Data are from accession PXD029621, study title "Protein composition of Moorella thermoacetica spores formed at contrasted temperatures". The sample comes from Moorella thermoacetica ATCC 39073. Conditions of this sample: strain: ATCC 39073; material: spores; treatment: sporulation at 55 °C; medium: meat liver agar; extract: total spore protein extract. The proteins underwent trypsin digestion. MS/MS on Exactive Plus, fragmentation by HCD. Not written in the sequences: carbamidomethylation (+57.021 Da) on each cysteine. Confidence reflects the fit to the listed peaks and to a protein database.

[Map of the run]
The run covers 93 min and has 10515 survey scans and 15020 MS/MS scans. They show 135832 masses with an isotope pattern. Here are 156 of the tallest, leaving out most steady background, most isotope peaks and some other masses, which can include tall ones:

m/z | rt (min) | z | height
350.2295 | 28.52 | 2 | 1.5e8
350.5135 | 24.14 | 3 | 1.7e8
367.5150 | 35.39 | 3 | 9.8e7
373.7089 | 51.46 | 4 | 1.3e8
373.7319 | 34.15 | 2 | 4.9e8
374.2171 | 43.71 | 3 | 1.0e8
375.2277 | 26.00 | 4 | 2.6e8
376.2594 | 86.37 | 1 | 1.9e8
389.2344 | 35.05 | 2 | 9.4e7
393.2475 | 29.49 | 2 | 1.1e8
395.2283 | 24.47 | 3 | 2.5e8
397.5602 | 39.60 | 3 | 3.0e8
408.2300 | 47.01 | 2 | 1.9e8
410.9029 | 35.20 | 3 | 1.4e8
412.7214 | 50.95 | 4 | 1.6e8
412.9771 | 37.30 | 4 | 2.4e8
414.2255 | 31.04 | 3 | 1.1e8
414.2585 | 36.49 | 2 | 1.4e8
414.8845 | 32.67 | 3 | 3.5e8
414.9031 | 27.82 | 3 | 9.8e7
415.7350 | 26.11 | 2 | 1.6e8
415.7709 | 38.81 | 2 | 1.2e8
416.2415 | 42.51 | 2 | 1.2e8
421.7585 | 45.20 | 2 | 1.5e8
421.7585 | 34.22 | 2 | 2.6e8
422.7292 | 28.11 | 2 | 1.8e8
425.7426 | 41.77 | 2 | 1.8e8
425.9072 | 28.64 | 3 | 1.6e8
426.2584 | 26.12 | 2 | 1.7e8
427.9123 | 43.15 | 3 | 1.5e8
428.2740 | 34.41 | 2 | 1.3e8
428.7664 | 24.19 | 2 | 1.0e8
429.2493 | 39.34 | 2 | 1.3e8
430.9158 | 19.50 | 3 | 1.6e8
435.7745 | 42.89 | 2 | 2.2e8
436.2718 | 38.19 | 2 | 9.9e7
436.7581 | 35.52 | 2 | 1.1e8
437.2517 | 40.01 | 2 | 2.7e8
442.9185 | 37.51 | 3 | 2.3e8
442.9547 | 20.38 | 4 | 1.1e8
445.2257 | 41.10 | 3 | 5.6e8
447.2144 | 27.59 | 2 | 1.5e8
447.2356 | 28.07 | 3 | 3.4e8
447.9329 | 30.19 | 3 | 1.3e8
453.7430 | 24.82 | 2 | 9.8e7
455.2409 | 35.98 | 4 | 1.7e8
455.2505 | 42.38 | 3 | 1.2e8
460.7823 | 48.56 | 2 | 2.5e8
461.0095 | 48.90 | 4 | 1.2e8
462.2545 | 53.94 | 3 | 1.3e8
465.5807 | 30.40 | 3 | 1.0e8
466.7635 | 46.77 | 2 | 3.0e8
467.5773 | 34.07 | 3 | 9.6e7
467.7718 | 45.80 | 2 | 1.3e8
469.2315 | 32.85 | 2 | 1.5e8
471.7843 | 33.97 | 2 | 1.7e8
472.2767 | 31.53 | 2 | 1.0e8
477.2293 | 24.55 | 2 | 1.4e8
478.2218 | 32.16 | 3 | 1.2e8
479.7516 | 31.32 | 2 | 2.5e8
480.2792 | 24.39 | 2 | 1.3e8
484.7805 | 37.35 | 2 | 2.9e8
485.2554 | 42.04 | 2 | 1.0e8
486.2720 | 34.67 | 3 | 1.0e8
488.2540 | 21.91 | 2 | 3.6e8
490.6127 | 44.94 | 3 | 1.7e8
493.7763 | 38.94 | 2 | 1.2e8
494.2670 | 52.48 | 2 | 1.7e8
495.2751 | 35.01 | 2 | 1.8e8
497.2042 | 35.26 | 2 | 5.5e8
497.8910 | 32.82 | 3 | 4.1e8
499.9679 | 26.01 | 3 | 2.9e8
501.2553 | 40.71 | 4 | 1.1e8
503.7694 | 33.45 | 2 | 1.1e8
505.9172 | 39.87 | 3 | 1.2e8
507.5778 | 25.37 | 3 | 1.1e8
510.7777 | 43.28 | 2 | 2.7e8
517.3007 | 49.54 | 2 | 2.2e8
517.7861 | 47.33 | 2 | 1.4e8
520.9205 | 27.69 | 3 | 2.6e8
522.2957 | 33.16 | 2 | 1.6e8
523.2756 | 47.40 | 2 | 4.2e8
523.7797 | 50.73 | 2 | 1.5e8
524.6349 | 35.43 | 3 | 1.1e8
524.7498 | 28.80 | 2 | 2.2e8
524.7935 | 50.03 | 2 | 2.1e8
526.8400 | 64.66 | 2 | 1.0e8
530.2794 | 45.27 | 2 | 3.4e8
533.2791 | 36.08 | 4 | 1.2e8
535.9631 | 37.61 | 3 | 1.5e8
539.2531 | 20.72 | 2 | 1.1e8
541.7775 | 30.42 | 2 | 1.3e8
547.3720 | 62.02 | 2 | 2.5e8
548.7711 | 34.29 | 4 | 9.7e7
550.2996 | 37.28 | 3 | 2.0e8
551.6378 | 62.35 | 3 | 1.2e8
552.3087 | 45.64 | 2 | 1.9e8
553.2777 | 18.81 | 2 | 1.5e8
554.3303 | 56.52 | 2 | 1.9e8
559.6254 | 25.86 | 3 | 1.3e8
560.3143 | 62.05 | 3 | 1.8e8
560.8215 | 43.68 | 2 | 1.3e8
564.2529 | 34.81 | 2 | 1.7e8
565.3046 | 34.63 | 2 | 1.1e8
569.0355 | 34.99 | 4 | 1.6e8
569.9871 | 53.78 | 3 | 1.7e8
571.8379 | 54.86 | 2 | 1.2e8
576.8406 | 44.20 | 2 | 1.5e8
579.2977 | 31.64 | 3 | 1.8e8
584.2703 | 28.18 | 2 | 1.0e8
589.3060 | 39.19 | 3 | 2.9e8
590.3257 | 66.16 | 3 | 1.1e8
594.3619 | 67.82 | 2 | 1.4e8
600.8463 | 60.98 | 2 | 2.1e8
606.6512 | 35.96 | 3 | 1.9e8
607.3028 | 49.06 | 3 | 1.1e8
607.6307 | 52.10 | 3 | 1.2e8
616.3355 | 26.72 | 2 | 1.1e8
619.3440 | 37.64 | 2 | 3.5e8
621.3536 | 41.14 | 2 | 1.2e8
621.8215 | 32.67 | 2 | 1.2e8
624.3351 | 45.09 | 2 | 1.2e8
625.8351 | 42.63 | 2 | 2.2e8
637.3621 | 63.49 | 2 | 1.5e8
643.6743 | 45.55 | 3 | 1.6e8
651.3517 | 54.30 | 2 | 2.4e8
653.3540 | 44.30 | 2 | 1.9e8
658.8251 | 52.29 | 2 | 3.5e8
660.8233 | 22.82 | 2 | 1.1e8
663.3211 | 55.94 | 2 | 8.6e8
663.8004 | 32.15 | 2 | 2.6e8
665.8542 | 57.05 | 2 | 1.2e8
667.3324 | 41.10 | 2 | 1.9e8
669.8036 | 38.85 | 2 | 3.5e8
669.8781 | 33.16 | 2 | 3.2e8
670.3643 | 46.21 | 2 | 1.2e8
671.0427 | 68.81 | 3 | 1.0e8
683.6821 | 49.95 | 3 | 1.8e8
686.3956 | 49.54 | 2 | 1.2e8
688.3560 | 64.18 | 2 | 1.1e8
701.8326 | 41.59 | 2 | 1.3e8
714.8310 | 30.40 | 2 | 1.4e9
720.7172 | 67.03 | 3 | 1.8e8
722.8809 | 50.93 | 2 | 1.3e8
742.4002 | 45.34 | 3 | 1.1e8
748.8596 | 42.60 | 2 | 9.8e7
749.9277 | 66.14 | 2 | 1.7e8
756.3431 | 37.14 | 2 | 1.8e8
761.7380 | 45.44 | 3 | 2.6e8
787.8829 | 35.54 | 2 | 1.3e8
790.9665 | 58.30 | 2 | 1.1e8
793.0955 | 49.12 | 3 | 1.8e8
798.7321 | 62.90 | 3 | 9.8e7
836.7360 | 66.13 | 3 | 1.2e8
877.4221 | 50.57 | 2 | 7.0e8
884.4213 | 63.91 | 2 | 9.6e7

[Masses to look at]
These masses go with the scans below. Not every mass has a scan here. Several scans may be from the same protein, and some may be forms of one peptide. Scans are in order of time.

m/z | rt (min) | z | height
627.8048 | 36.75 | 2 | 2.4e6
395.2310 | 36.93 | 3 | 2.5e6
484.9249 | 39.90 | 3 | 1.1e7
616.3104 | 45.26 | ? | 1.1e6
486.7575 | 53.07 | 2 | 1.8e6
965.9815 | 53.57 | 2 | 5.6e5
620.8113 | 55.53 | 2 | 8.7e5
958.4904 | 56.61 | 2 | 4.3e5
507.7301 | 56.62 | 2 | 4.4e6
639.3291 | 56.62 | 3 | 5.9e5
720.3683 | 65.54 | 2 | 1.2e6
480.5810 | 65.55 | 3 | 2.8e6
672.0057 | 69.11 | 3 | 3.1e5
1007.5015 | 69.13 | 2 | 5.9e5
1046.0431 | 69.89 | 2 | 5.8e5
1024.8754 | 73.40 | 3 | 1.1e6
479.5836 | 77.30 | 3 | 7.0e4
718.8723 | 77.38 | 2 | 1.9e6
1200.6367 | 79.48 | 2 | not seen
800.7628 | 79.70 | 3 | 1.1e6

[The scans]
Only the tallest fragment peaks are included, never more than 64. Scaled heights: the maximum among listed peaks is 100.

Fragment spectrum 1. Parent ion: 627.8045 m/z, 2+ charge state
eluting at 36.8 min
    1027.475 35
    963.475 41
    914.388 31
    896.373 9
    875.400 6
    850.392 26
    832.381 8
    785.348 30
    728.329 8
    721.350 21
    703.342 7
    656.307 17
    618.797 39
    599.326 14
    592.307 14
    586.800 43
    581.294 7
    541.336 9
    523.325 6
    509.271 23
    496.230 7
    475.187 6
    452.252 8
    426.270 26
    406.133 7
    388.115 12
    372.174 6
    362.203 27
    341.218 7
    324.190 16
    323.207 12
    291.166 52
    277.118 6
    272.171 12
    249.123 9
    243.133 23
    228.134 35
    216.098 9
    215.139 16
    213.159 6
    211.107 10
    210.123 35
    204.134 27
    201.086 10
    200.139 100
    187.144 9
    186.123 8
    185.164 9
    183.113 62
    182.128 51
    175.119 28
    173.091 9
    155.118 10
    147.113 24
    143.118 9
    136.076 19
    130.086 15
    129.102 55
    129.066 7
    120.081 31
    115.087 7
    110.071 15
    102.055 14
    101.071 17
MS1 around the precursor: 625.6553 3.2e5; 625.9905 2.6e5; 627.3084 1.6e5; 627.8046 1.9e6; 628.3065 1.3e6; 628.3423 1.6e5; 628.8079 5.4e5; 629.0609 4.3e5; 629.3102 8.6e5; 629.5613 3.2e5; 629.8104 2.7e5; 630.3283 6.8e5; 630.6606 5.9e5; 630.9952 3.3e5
Best match: QVLEEM(+15.99)FASGK
How sure: confident
Lower-ranked matches: none close
Assignments: 200.139 a2 | 129.102 y1-18 | 291.166 y3 | 963.475 y9-64 | 618.797 prec-18(2+) | 228.134 b2 | 210.123 b2-18 | 1027.475 y9 | 120.081 immonium F | 914.388 y8 | 785.348 y7 | 204.134 y2 | 362.203 y4 | 850.392 y8-64 | 147.113 y1 | 509.271 y5 | 243.133 internal LE | 721.350 y7-64 | 656.307 y6 | 101.071 a1 | 215.139 internal LE-28 | 324.190 b3-17 | 130.086 y1-17 | 102.055 immonium E | 592.307 y6-64 | 323.207 b3-18 | 211.107 b2-17 | 185.164 internal VL-28 | 896.373 y8-18 | 216.098 internal ASG | 186.123 y2-18 | 452.252 b4-18 | 728.329 b6-18 | 581.294 b5-18 | 341.218 b3 | 875.400 b7-18 | 372.174 internal LEE | 213.159 internal VL

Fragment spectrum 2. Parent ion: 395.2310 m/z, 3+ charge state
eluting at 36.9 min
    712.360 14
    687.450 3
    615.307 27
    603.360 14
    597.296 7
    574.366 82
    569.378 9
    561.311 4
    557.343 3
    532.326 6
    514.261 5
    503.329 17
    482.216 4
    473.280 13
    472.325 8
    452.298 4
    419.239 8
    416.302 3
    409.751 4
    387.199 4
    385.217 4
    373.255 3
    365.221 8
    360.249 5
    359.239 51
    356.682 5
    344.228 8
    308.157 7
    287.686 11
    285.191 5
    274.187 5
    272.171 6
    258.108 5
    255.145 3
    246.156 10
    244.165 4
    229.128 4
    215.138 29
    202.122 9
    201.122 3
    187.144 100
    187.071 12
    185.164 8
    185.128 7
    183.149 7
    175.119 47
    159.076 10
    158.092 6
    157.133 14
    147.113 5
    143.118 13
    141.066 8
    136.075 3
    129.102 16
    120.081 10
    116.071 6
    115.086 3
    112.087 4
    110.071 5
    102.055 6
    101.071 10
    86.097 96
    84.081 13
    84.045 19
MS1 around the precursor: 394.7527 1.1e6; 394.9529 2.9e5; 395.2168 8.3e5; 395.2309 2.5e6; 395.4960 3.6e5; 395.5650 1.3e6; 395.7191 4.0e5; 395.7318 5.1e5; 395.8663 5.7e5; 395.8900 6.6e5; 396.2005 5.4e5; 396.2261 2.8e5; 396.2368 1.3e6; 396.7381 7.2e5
Best match: TERLDPILAR
How sure: confident
Lower-ranked matches: none close
Assignments: 86.097 immonium L/I | 359.239 y3 | 175.119 y1 | 615.307 b5 | 84.045 immonium E-18 | 712.360 b6 | 246.156 y2 | 569.378 y5 | 472.325 y4 | 308.157 b5(2+) | 597.296 b5-18 | 158.092 y1-17 | 102.055 immonium E | 514.261 internal ERLD | 356.682 b6(2+) | 285.191 y5(2+) | 385.217 internal RLD | 387.199 b3 | 112.087 immonium R-17 | 229.128 y2-17
Probable second peptide in the scan: GEALFPR [z=2] - 187.071 b2 | 258.108 b3 | 272.171 y2 | 419.239 y3 | 532.326 y4 | 603.360 y5

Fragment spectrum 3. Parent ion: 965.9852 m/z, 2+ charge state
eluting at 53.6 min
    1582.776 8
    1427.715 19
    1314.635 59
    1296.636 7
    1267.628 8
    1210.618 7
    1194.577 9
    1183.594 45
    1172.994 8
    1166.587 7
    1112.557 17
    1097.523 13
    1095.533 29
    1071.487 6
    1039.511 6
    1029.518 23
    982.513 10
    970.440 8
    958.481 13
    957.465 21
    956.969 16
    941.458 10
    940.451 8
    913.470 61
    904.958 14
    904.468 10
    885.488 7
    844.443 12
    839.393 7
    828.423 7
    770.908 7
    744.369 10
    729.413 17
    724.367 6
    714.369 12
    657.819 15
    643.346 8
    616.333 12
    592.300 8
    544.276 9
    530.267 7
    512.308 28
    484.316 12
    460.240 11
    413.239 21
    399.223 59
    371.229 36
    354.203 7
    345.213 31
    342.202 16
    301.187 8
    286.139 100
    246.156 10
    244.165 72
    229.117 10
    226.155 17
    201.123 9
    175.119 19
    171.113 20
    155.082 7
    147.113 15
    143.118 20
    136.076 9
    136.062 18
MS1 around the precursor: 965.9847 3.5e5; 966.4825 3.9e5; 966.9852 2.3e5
Best match: unassigned

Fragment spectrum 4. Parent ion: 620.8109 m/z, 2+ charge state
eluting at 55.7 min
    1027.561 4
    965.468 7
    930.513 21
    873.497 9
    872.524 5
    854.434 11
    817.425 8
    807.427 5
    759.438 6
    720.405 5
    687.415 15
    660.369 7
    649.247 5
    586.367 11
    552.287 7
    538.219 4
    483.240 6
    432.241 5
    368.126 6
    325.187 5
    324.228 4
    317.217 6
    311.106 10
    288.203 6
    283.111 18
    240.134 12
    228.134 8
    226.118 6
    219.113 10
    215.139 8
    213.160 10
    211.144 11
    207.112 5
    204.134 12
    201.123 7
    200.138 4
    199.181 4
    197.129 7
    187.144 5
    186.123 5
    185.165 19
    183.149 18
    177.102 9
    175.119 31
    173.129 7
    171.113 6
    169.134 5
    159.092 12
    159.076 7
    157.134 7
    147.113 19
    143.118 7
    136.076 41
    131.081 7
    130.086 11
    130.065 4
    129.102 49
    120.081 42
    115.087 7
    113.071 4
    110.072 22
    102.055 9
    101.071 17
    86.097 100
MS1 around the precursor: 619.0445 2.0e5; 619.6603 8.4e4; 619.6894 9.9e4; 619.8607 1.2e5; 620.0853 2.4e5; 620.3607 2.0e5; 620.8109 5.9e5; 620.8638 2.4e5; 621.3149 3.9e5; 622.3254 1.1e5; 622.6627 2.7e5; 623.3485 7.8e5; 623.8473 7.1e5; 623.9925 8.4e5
Best match: M(+15.99)YGWTGQLLR
How sure: confident
Lower-ranked matches: none close
Assignments: 86.097 immonium L/I | 136.076 immonium Y | 175.119 y1 | 930.513 y8 | 283.111 a2 | 101.071 immonium Q | 687.415 y6 | 159.092 immonium W | 586.367 y5 | 311.106 b2 | 873.497 y7 | 288.203 y2 | 368.126 b3

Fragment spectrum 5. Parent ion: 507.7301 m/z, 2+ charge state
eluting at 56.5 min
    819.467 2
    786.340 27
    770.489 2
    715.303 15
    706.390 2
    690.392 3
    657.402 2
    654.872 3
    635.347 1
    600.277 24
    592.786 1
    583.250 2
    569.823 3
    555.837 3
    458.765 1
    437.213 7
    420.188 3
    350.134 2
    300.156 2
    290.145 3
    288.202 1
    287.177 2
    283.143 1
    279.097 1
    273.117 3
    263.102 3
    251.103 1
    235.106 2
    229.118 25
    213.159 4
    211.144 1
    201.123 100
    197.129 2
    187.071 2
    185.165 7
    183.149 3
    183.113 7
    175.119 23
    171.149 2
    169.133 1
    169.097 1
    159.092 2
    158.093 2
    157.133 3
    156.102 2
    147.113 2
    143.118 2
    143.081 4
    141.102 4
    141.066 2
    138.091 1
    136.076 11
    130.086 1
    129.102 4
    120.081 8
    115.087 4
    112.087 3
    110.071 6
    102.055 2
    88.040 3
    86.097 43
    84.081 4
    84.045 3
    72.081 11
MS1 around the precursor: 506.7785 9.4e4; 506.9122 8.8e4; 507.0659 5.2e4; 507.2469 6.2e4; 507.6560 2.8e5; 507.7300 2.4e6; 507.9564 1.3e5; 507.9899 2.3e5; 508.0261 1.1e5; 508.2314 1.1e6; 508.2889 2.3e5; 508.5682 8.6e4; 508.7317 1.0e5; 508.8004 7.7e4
Best match: DLADYFDR
How sure: confident
Lower-ranked matches: none close
Assignments: 201.123 a2 | 86.097 immonium L/I | 786.340 y6 | 229.118 b2 | 600.277 y4 | 175.119 y1 | 715.303 y5 | 136.076 immonium Y | 120.081 immonium F | 437.213 y3 | 88.040 a1 | 263.102 internal FD | 290.145 y2 | 112.087 immonium R-17 | 420.188 y3-17 | 273.117 y2-17 | 300.156 b3 | 187.071 internal AD | 158.093 y1-17 | 235.106 internal FD-28 | 350.134 internal ADY | 583.250 y4-17 | 251.103 internal DY-28 | 279.097 internal DY

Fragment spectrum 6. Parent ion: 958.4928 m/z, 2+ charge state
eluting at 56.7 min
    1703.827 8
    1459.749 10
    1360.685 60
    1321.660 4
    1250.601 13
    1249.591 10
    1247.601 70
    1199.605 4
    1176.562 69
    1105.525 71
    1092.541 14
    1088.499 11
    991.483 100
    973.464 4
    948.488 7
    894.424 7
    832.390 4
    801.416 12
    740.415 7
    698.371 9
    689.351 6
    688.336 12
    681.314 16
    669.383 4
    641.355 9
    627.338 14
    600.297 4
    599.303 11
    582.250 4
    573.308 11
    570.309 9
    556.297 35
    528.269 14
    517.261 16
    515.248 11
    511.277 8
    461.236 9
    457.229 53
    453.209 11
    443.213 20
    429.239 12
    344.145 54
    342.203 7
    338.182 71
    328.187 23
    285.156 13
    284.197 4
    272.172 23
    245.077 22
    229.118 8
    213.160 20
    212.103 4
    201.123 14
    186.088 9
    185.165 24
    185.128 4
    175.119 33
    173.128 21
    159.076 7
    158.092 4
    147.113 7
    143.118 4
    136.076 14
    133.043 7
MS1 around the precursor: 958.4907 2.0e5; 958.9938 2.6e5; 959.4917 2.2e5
Best match: IVDEVLAANPNVVEDYR
How sure: confident
Lower-ranked matches: none close
Assignments: 991.483 y8 | 1105.525 y9 | 338.182 y2 | 1247.601 y11 | 1176.562 y10 | 1360.685 y12 | 344.145 internal VDE | 457.229 b4 | 556.297 b5 | 175.119 y1 | 185.165 a2 | 328.187 b3 | 245.077 internal DE | 443.213 internal VDEV | 213.160 b2 | 681.314 y5 | 136.076 immonium Y | 201.123 internal EV-28 | 1088.499 y9-17 | 453.209 y3 | 1459.749 y13 | 186.088 internal AN | 229.118 internal EV | 1703.827 y15 | 740.415 b7 | 342.203 internal EVL | 894.424 y7 | 582.250 y4 | 185.128 internal LA | 158.092 y1-17 | 973.464 y8-18 | 212.103 internal NP | 669.383 b6 | 284.197 internal VLA

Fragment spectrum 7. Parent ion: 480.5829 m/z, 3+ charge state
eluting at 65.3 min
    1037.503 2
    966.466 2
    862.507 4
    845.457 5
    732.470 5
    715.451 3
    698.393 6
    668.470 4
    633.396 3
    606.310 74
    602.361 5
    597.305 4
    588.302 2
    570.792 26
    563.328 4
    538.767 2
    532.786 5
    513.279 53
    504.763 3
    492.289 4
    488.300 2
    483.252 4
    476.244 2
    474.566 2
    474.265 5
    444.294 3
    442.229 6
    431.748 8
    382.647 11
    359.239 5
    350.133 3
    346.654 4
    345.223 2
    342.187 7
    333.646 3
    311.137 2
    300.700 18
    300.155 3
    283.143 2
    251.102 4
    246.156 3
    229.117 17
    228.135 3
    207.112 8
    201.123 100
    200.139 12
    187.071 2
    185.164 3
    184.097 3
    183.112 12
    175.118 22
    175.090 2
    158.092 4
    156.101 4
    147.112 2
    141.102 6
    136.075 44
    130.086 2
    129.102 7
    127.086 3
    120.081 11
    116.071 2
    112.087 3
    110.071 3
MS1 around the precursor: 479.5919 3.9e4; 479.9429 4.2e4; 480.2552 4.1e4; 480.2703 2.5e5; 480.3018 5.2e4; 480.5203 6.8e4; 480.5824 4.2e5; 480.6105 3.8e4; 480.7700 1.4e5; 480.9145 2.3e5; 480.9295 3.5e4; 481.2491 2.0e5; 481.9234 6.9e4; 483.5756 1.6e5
Compared with scan 5, the neutral mass is about 425.28 Da heavier. Shared peaks include scan 5's b2, b3 and y1.
Best match: DLADYFDRVVAR
How sure: confident
Lower-ranked matches: none close
Assignments: 201.123 a2 | 606.310 y10(2+) | 513.279 y8(2+) | 136.075 immonium Y | 570.792 y9(2+) | 175.118 y1 | 300.700 y5(2+) | 229.117 b2 | 120.081 immonium F | 431.748 y7(2+) | 698.393 y6-17 | 845.457 y7-17 | 597.305 y10-18(2+) | 158.092 y1-17 | 246.156 y2 | 444.294 y4 | 300.155 b3 | 504.763 y8-17(2+) | 350.133 internal ADY | 112.087 immonium R-17 | 187.071 internal AD | 311.137 internal YF | 345.223 y3 | 283.143 internal YF-28

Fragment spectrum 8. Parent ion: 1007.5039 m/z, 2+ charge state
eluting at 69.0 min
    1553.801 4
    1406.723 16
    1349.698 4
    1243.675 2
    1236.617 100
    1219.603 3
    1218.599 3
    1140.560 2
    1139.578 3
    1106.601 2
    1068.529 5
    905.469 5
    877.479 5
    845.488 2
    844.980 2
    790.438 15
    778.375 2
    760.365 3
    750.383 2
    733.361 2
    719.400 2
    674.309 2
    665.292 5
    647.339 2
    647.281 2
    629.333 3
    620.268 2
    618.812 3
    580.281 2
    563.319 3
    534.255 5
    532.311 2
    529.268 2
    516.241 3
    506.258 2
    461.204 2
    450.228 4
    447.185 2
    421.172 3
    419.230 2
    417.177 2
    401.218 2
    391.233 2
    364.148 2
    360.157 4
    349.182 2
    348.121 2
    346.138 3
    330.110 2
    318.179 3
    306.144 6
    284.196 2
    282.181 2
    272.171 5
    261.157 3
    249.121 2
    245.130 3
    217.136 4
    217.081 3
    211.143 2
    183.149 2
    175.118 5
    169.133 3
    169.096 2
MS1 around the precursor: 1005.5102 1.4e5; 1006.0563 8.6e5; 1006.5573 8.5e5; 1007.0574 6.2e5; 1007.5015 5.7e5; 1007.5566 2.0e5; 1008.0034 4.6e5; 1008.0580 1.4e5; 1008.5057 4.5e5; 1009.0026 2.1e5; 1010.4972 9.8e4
Best match: LMDTFGLPAYDAGVITSSR
How sure: confident
Lower-ranked matches: none close
Assignments: 1236.617 y12 | 1406.723 y14 | 790.438 y8 | 306.144 internal TFG | 1068.529 y10 | 665.292 b6 | 175.118 y1 | 905.469 y9 | 450.228 y4 | 1553.801 y15 | 1349.698 y13 | 360.157 b3 | 217.136 a2 | 421.172 internal DTFG | 217.081 internal DT | 760.365 b7-18 | 318.179 internal FGL | 1219.603 y12-18 13C | 1218.599 y12-18 | 618.812 y12(2+) | 346.138 internal DTF-18 | 245.130 b2 | 647.281 b6-18 | 349.182 y3 | 330.110 internal MDT-18 | 778.375 b7 | 249.121 internal TF | 419.230 internal TFGL | 282.181 internal LPA | 461.204 b4 | 169.096 internal PA | 719.400 y7 | 348.121 internal MDT | 447.185 internal PAYD | 183.149 internal LP-28 | 364.148 internal DTF | 211.143 internal LP | 750.383 a7

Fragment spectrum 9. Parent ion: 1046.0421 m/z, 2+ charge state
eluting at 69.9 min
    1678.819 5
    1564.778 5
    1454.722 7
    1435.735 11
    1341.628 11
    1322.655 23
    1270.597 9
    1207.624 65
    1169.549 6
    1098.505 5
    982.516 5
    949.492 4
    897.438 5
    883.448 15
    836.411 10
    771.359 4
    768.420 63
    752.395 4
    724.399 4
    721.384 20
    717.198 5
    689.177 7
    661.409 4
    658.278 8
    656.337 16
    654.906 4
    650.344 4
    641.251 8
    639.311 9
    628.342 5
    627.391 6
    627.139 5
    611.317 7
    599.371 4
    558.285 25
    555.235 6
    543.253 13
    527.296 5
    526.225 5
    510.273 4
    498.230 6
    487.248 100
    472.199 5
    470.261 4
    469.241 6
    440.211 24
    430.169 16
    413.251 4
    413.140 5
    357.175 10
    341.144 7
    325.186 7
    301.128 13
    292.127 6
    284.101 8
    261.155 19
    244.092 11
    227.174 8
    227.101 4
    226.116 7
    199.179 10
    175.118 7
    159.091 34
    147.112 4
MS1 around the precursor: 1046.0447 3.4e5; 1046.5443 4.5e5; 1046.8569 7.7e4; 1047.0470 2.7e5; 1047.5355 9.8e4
Best match: ILWNEIDPQVDPLAPENK
How sure: confident
Lower-ranked matches: none close
Assignments: 487.248 y4 | 1207.624 y11 | 768.420 y7 | 159.091 immonium W | 558.285 y5 | 440.211 internal DPQV | 1322.655 y12 | 261.155 y2 | 430.169 internal WNE | 656.337 b5 | 883.448 y8 | 301.128 internal WN | 543.253 internal LWNE | 1435.735 y13 | 244.092 internal NE | 357.175 internal NEI | 199.179 a2 | 639.311 b5-17 | 227.174 b2 | 341.144 internal DPQ | 226.116 internal PQ | 325.186 internal PQV | 469.241 y4-18 | 472.199 internal NEID | 982.516 y9 | 527.296 b4 | 1564.778 y14 | 1678.819 y15 | 628.342 a5 | 227.101 internal PE | 752.395 b6-17 | 650.344 internal PQVDPL | 147.112 y1 | 413.251 b3 | 510.273 b4-17

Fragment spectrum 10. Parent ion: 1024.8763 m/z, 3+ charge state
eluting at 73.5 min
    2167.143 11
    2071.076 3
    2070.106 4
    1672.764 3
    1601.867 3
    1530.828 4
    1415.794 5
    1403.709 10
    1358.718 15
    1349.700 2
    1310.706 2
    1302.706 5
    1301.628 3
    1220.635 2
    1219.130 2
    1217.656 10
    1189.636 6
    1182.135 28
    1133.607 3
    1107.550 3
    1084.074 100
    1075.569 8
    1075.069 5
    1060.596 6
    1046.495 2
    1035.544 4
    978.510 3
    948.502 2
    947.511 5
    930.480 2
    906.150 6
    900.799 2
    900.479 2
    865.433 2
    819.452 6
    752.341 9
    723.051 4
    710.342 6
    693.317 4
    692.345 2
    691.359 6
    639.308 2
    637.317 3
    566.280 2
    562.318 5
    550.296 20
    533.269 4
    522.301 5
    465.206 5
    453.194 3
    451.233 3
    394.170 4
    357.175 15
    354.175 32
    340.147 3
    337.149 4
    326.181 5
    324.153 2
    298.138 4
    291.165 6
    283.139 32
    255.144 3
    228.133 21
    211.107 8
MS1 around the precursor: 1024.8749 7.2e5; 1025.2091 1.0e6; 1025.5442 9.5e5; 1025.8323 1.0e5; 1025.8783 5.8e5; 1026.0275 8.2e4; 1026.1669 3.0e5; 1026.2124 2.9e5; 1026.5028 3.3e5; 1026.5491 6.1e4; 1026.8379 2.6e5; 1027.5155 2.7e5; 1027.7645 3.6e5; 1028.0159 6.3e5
Best match: NLEPGQAPVPPEELADLLELQKEGTISGK
How sure: confident
Lower-ranked matches: none close
Assignments: 1084.074 y20(2+) | 283.139 internal PGQ | 354.175 internal PGQA | 1182.135 y22(2+) | 228.133 b2 | 550.296 internal PGQAPV | 1358.718 y26(2+) | 357.175 b3 | 2167.143 y20 | 1217.656 y23(2+) | 1075.569 y20-17(2+) | 211.107 b2-17 | 906.150 y26(3+) | 1189.636 y11 | 819.452 y8 | 291.165 y3 | 691.359 y7 | 1060.596 y10 | 710.342 b7 | 562.318 y6 | 1075.069 y20-18(2+) | 1415.794 y13 | 947.511 y9 | 693.317 b7-17 | 1035.544 y19(2+) | 1530.828 y14 | 1601.867 y15 | 637.317 internal PPEELA | 340.147 b3-17 | 978.510 y18-17(2+) | 453.194 internal PPEE | 1133.607 y21(2+) | 566.280 internal PPEEL | 639.308 b6 | 930.480 y9-17 | 1349.700 y26-18(2+) | 324.153 internal PPE

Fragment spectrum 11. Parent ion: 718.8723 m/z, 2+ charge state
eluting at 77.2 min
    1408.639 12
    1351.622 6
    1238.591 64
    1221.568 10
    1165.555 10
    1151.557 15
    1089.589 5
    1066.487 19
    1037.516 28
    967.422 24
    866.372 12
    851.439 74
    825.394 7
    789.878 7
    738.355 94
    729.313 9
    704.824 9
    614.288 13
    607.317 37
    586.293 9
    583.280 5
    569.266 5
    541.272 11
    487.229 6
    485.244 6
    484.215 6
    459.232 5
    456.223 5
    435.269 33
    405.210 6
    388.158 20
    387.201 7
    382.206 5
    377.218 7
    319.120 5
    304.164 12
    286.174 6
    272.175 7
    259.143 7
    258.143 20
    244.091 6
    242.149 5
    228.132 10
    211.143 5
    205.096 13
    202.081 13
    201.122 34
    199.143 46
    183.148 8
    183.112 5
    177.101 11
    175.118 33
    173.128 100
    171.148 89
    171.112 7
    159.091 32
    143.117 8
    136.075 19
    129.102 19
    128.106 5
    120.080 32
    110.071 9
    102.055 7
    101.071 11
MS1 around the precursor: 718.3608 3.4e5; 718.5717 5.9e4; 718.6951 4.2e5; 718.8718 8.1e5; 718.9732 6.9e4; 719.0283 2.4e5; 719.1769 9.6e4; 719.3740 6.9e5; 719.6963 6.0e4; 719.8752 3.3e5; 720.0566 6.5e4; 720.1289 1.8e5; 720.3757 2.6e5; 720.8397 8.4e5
Best match: VVSNWIMGDFLR
How sure: confident
Lower-ranked matches: none close
Assignments: 738.355 y6 | 171.148 a2 | 851.439 y7 | 1238.591 y10 | 199.143 b2 | 607.317 y5 | 435.269 y3 | 175.118 y1 | 159.091 immonium W | 120.080 immonium F | 1037.516 y8 | 388.158 internal SNW | 1151.557 y9 | 202.081 internal SN | 1221.568 y10-17 | 586.293 b5 | 286.174 b3 | 487.229 internal VSNW | 382.206 b4-18 | 569.266 b5-17

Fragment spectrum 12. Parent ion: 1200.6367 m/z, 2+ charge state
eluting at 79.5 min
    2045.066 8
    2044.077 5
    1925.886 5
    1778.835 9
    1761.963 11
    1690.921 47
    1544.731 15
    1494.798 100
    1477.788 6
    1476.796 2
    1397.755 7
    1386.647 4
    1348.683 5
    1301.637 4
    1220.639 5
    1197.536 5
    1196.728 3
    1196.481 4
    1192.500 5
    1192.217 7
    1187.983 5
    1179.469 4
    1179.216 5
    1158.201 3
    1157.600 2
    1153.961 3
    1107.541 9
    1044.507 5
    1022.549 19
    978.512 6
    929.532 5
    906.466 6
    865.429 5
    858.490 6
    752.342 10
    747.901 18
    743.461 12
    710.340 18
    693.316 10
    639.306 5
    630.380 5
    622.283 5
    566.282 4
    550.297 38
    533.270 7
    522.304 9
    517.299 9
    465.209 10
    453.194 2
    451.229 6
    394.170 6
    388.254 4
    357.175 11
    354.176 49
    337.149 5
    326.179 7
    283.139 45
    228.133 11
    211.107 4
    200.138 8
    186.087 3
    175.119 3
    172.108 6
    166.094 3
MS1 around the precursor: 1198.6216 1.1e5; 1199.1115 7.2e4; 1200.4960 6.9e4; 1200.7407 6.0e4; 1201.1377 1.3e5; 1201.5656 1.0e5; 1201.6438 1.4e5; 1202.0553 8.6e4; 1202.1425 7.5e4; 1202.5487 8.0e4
Relative to scan 10, the neutral mass is about 672.35 Da lighter. The peaks in common include that scan's b2, b3, b6 and b7. Shifted by that mass: that scan's y10 to 388.254 (y3 here), y11 to 517.299 (y4 here), y13 to 743.461 (y6 here), y14 to 858.490 (y7 here), y15 to 929.532 (y8 here).
Best match: NLEPGQAPVPPEELADLLELQK
How sure: confident
Lower-ranked matches: none close
Assignments: 1494.798 y13 | 354.176 internal PGQA | 1690.921 y15 | 283.139 internal PGQ | 550.297 internal PGQAPV | 1022.549 y19(2+) | 710.340 b7 | 747.901 y13(2+) | 743.461 y6 | 228.133 b2 | 357.175 b3 | 1761.963 y16 | 693.316 b7-17 | 517.299 y4 | 200.138 a2 | 2045.066 y19 13C | 1397.755 y12 | 451.229 internal PGQAP | 858.490 y7 | 1477.788 y13-17 | 906.466 b9 | 639.306 b6 | 2044.077 y19 | 630.380 y5 | 622.283 b6-17 | 929.532 y8 | 211.107 b2-17 | 388.254 y3 | 566.282 internal PPEEL | 186.087 internal GQ | 1476.796 y13-18 | 453.194 internal PPEE
Probable second peptide in the scan: EAEFFSFGTNDLTQTTFGFSR [z=2] - 175.119 y1 | 1044.507 y9 | 1544.731 y14 | 1778.835 y16 | 1925.886 y17

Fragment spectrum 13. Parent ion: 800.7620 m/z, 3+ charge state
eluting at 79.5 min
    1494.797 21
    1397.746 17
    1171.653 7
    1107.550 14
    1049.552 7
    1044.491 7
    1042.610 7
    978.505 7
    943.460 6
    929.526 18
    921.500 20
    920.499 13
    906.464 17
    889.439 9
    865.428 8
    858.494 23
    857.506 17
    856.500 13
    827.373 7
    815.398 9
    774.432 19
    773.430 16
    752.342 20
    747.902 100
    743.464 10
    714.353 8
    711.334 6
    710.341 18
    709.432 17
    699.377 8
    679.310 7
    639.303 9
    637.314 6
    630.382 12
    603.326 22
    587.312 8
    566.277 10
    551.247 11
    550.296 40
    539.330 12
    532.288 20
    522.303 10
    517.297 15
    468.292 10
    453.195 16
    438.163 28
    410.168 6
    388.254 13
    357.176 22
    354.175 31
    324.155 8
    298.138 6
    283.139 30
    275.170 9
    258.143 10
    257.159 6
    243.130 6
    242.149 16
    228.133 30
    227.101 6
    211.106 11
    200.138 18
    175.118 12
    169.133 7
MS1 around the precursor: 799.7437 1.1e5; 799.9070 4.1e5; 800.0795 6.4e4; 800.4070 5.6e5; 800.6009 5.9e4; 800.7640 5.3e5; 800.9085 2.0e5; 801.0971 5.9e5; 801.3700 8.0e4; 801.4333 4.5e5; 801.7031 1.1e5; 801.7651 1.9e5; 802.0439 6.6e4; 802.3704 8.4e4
Same neutral mass as scan 12, in a different charge state and at about the same time. The peaks in common include scan 12's y4, y5, y6, y7, y8, y12, y13 and y13(2+).
Best match: NLEPGQAPVPPEELADLLELQK
How sure: confident
Lower-ranked matches: none close
Assignments: 747.902 y13(2+) | 550.296 internal PGQAPV | 354.175 internal PGQA | 228.133 b2 | 283.139 internal PGQ | 858.494 y7 | 357.176 b3 | 1494.797 y13 | 710.341 b7 | 929.526 y8 | 200.138 a2 | 906.464 b9 | 1397.746 y12 | 453.195 internal PPEE | 242.149 internal LQ | 517.297 y4 | 388.254 y3 | 630.382 y5 | 211.106 b2-17 | 258.143 y2-17 | 743.464 y6 | 566.277 internal PPEEL | 275.170 y2 | 889.439 b9-17 | 639.303 b6 | 699.377 y12(2+) | 324.155 internal PPE | 1042.610 y9 | 1171.653 y10 | 257.159 y2-18 | 637.314 internal PPEELA | 227.101 internal EP

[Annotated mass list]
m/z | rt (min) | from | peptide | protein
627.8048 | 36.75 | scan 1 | QVLEEM(+15.99)FASGK | gatB
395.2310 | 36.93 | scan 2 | TERLDPILAR | Aldehyde ferredoxin oxidoreductase (Q2RKJ9)
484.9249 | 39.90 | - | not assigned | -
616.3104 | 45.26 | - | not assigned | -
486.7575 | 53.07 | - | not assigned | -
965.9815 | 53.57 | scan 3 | not assigned | -
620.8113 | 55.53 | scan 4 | M(+15.99)YGWTGQLLR | Aldehyde ferredoxin oxidoreductase (Q2RKJ9)
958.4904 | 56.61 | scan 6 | IVDEVLAANPNVVEDYR | gatB
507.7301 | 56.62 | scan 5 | DLADYFDR | gatB
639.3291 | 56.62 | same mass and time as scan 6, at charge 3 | IVDEVLAANPNVVEDYR | gatB
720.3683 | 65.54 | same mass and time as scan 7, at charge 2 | DLADYFDRVVAR | gatB
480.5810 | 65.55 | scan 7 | DLADYFDRVVAR | gatB
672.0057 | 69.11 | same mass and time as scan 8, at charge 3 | LMDTFGLPAYDAGVITSSR | gatB
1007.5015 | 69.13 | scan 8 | LMDTFGLPAYDAGVITSSR | gatB
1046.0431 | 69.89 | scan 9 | ILWNEIDPQVDPLAPENK | Aldehyde ferredoxin oxidoreductase (Q2RKJ9)
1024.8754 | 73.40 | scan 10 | NLEPGQAPVPPEELADLLELQKEGTISGK | gatB
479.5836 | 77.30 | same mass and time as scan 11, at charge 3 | VVSNWIMGDFLR | gatB
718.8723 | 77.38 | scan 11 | VVSNWIMGDFLR | gatB
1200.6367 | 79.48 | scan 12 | NLEPGQAPVPPEELADLLELQK | gatB
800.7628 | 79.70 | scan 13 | NLEPGQAPVPPEELADLLELQK | gatB

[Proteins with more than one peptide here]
- Scans 1, 5, 6, 7, 8, 10, 11, 12 and 13: 8 peptides of Aspartyl/glutamyl-tRNA(Asn/Gln) amidotransferase subunit B (gatB, Q2RGY5). These scans cover residues 307-337, 343-354, 360-388, 392-402 and 425-441 of its 476 residues.
- Scans 2, 4 and 9: 3 peptides of Aldehyde ferredoxin oxidoreductase (Moth_0722, Q2RKJ9). These scans cover residues 1-10, 20-29 and 41-58 of its 599 residues.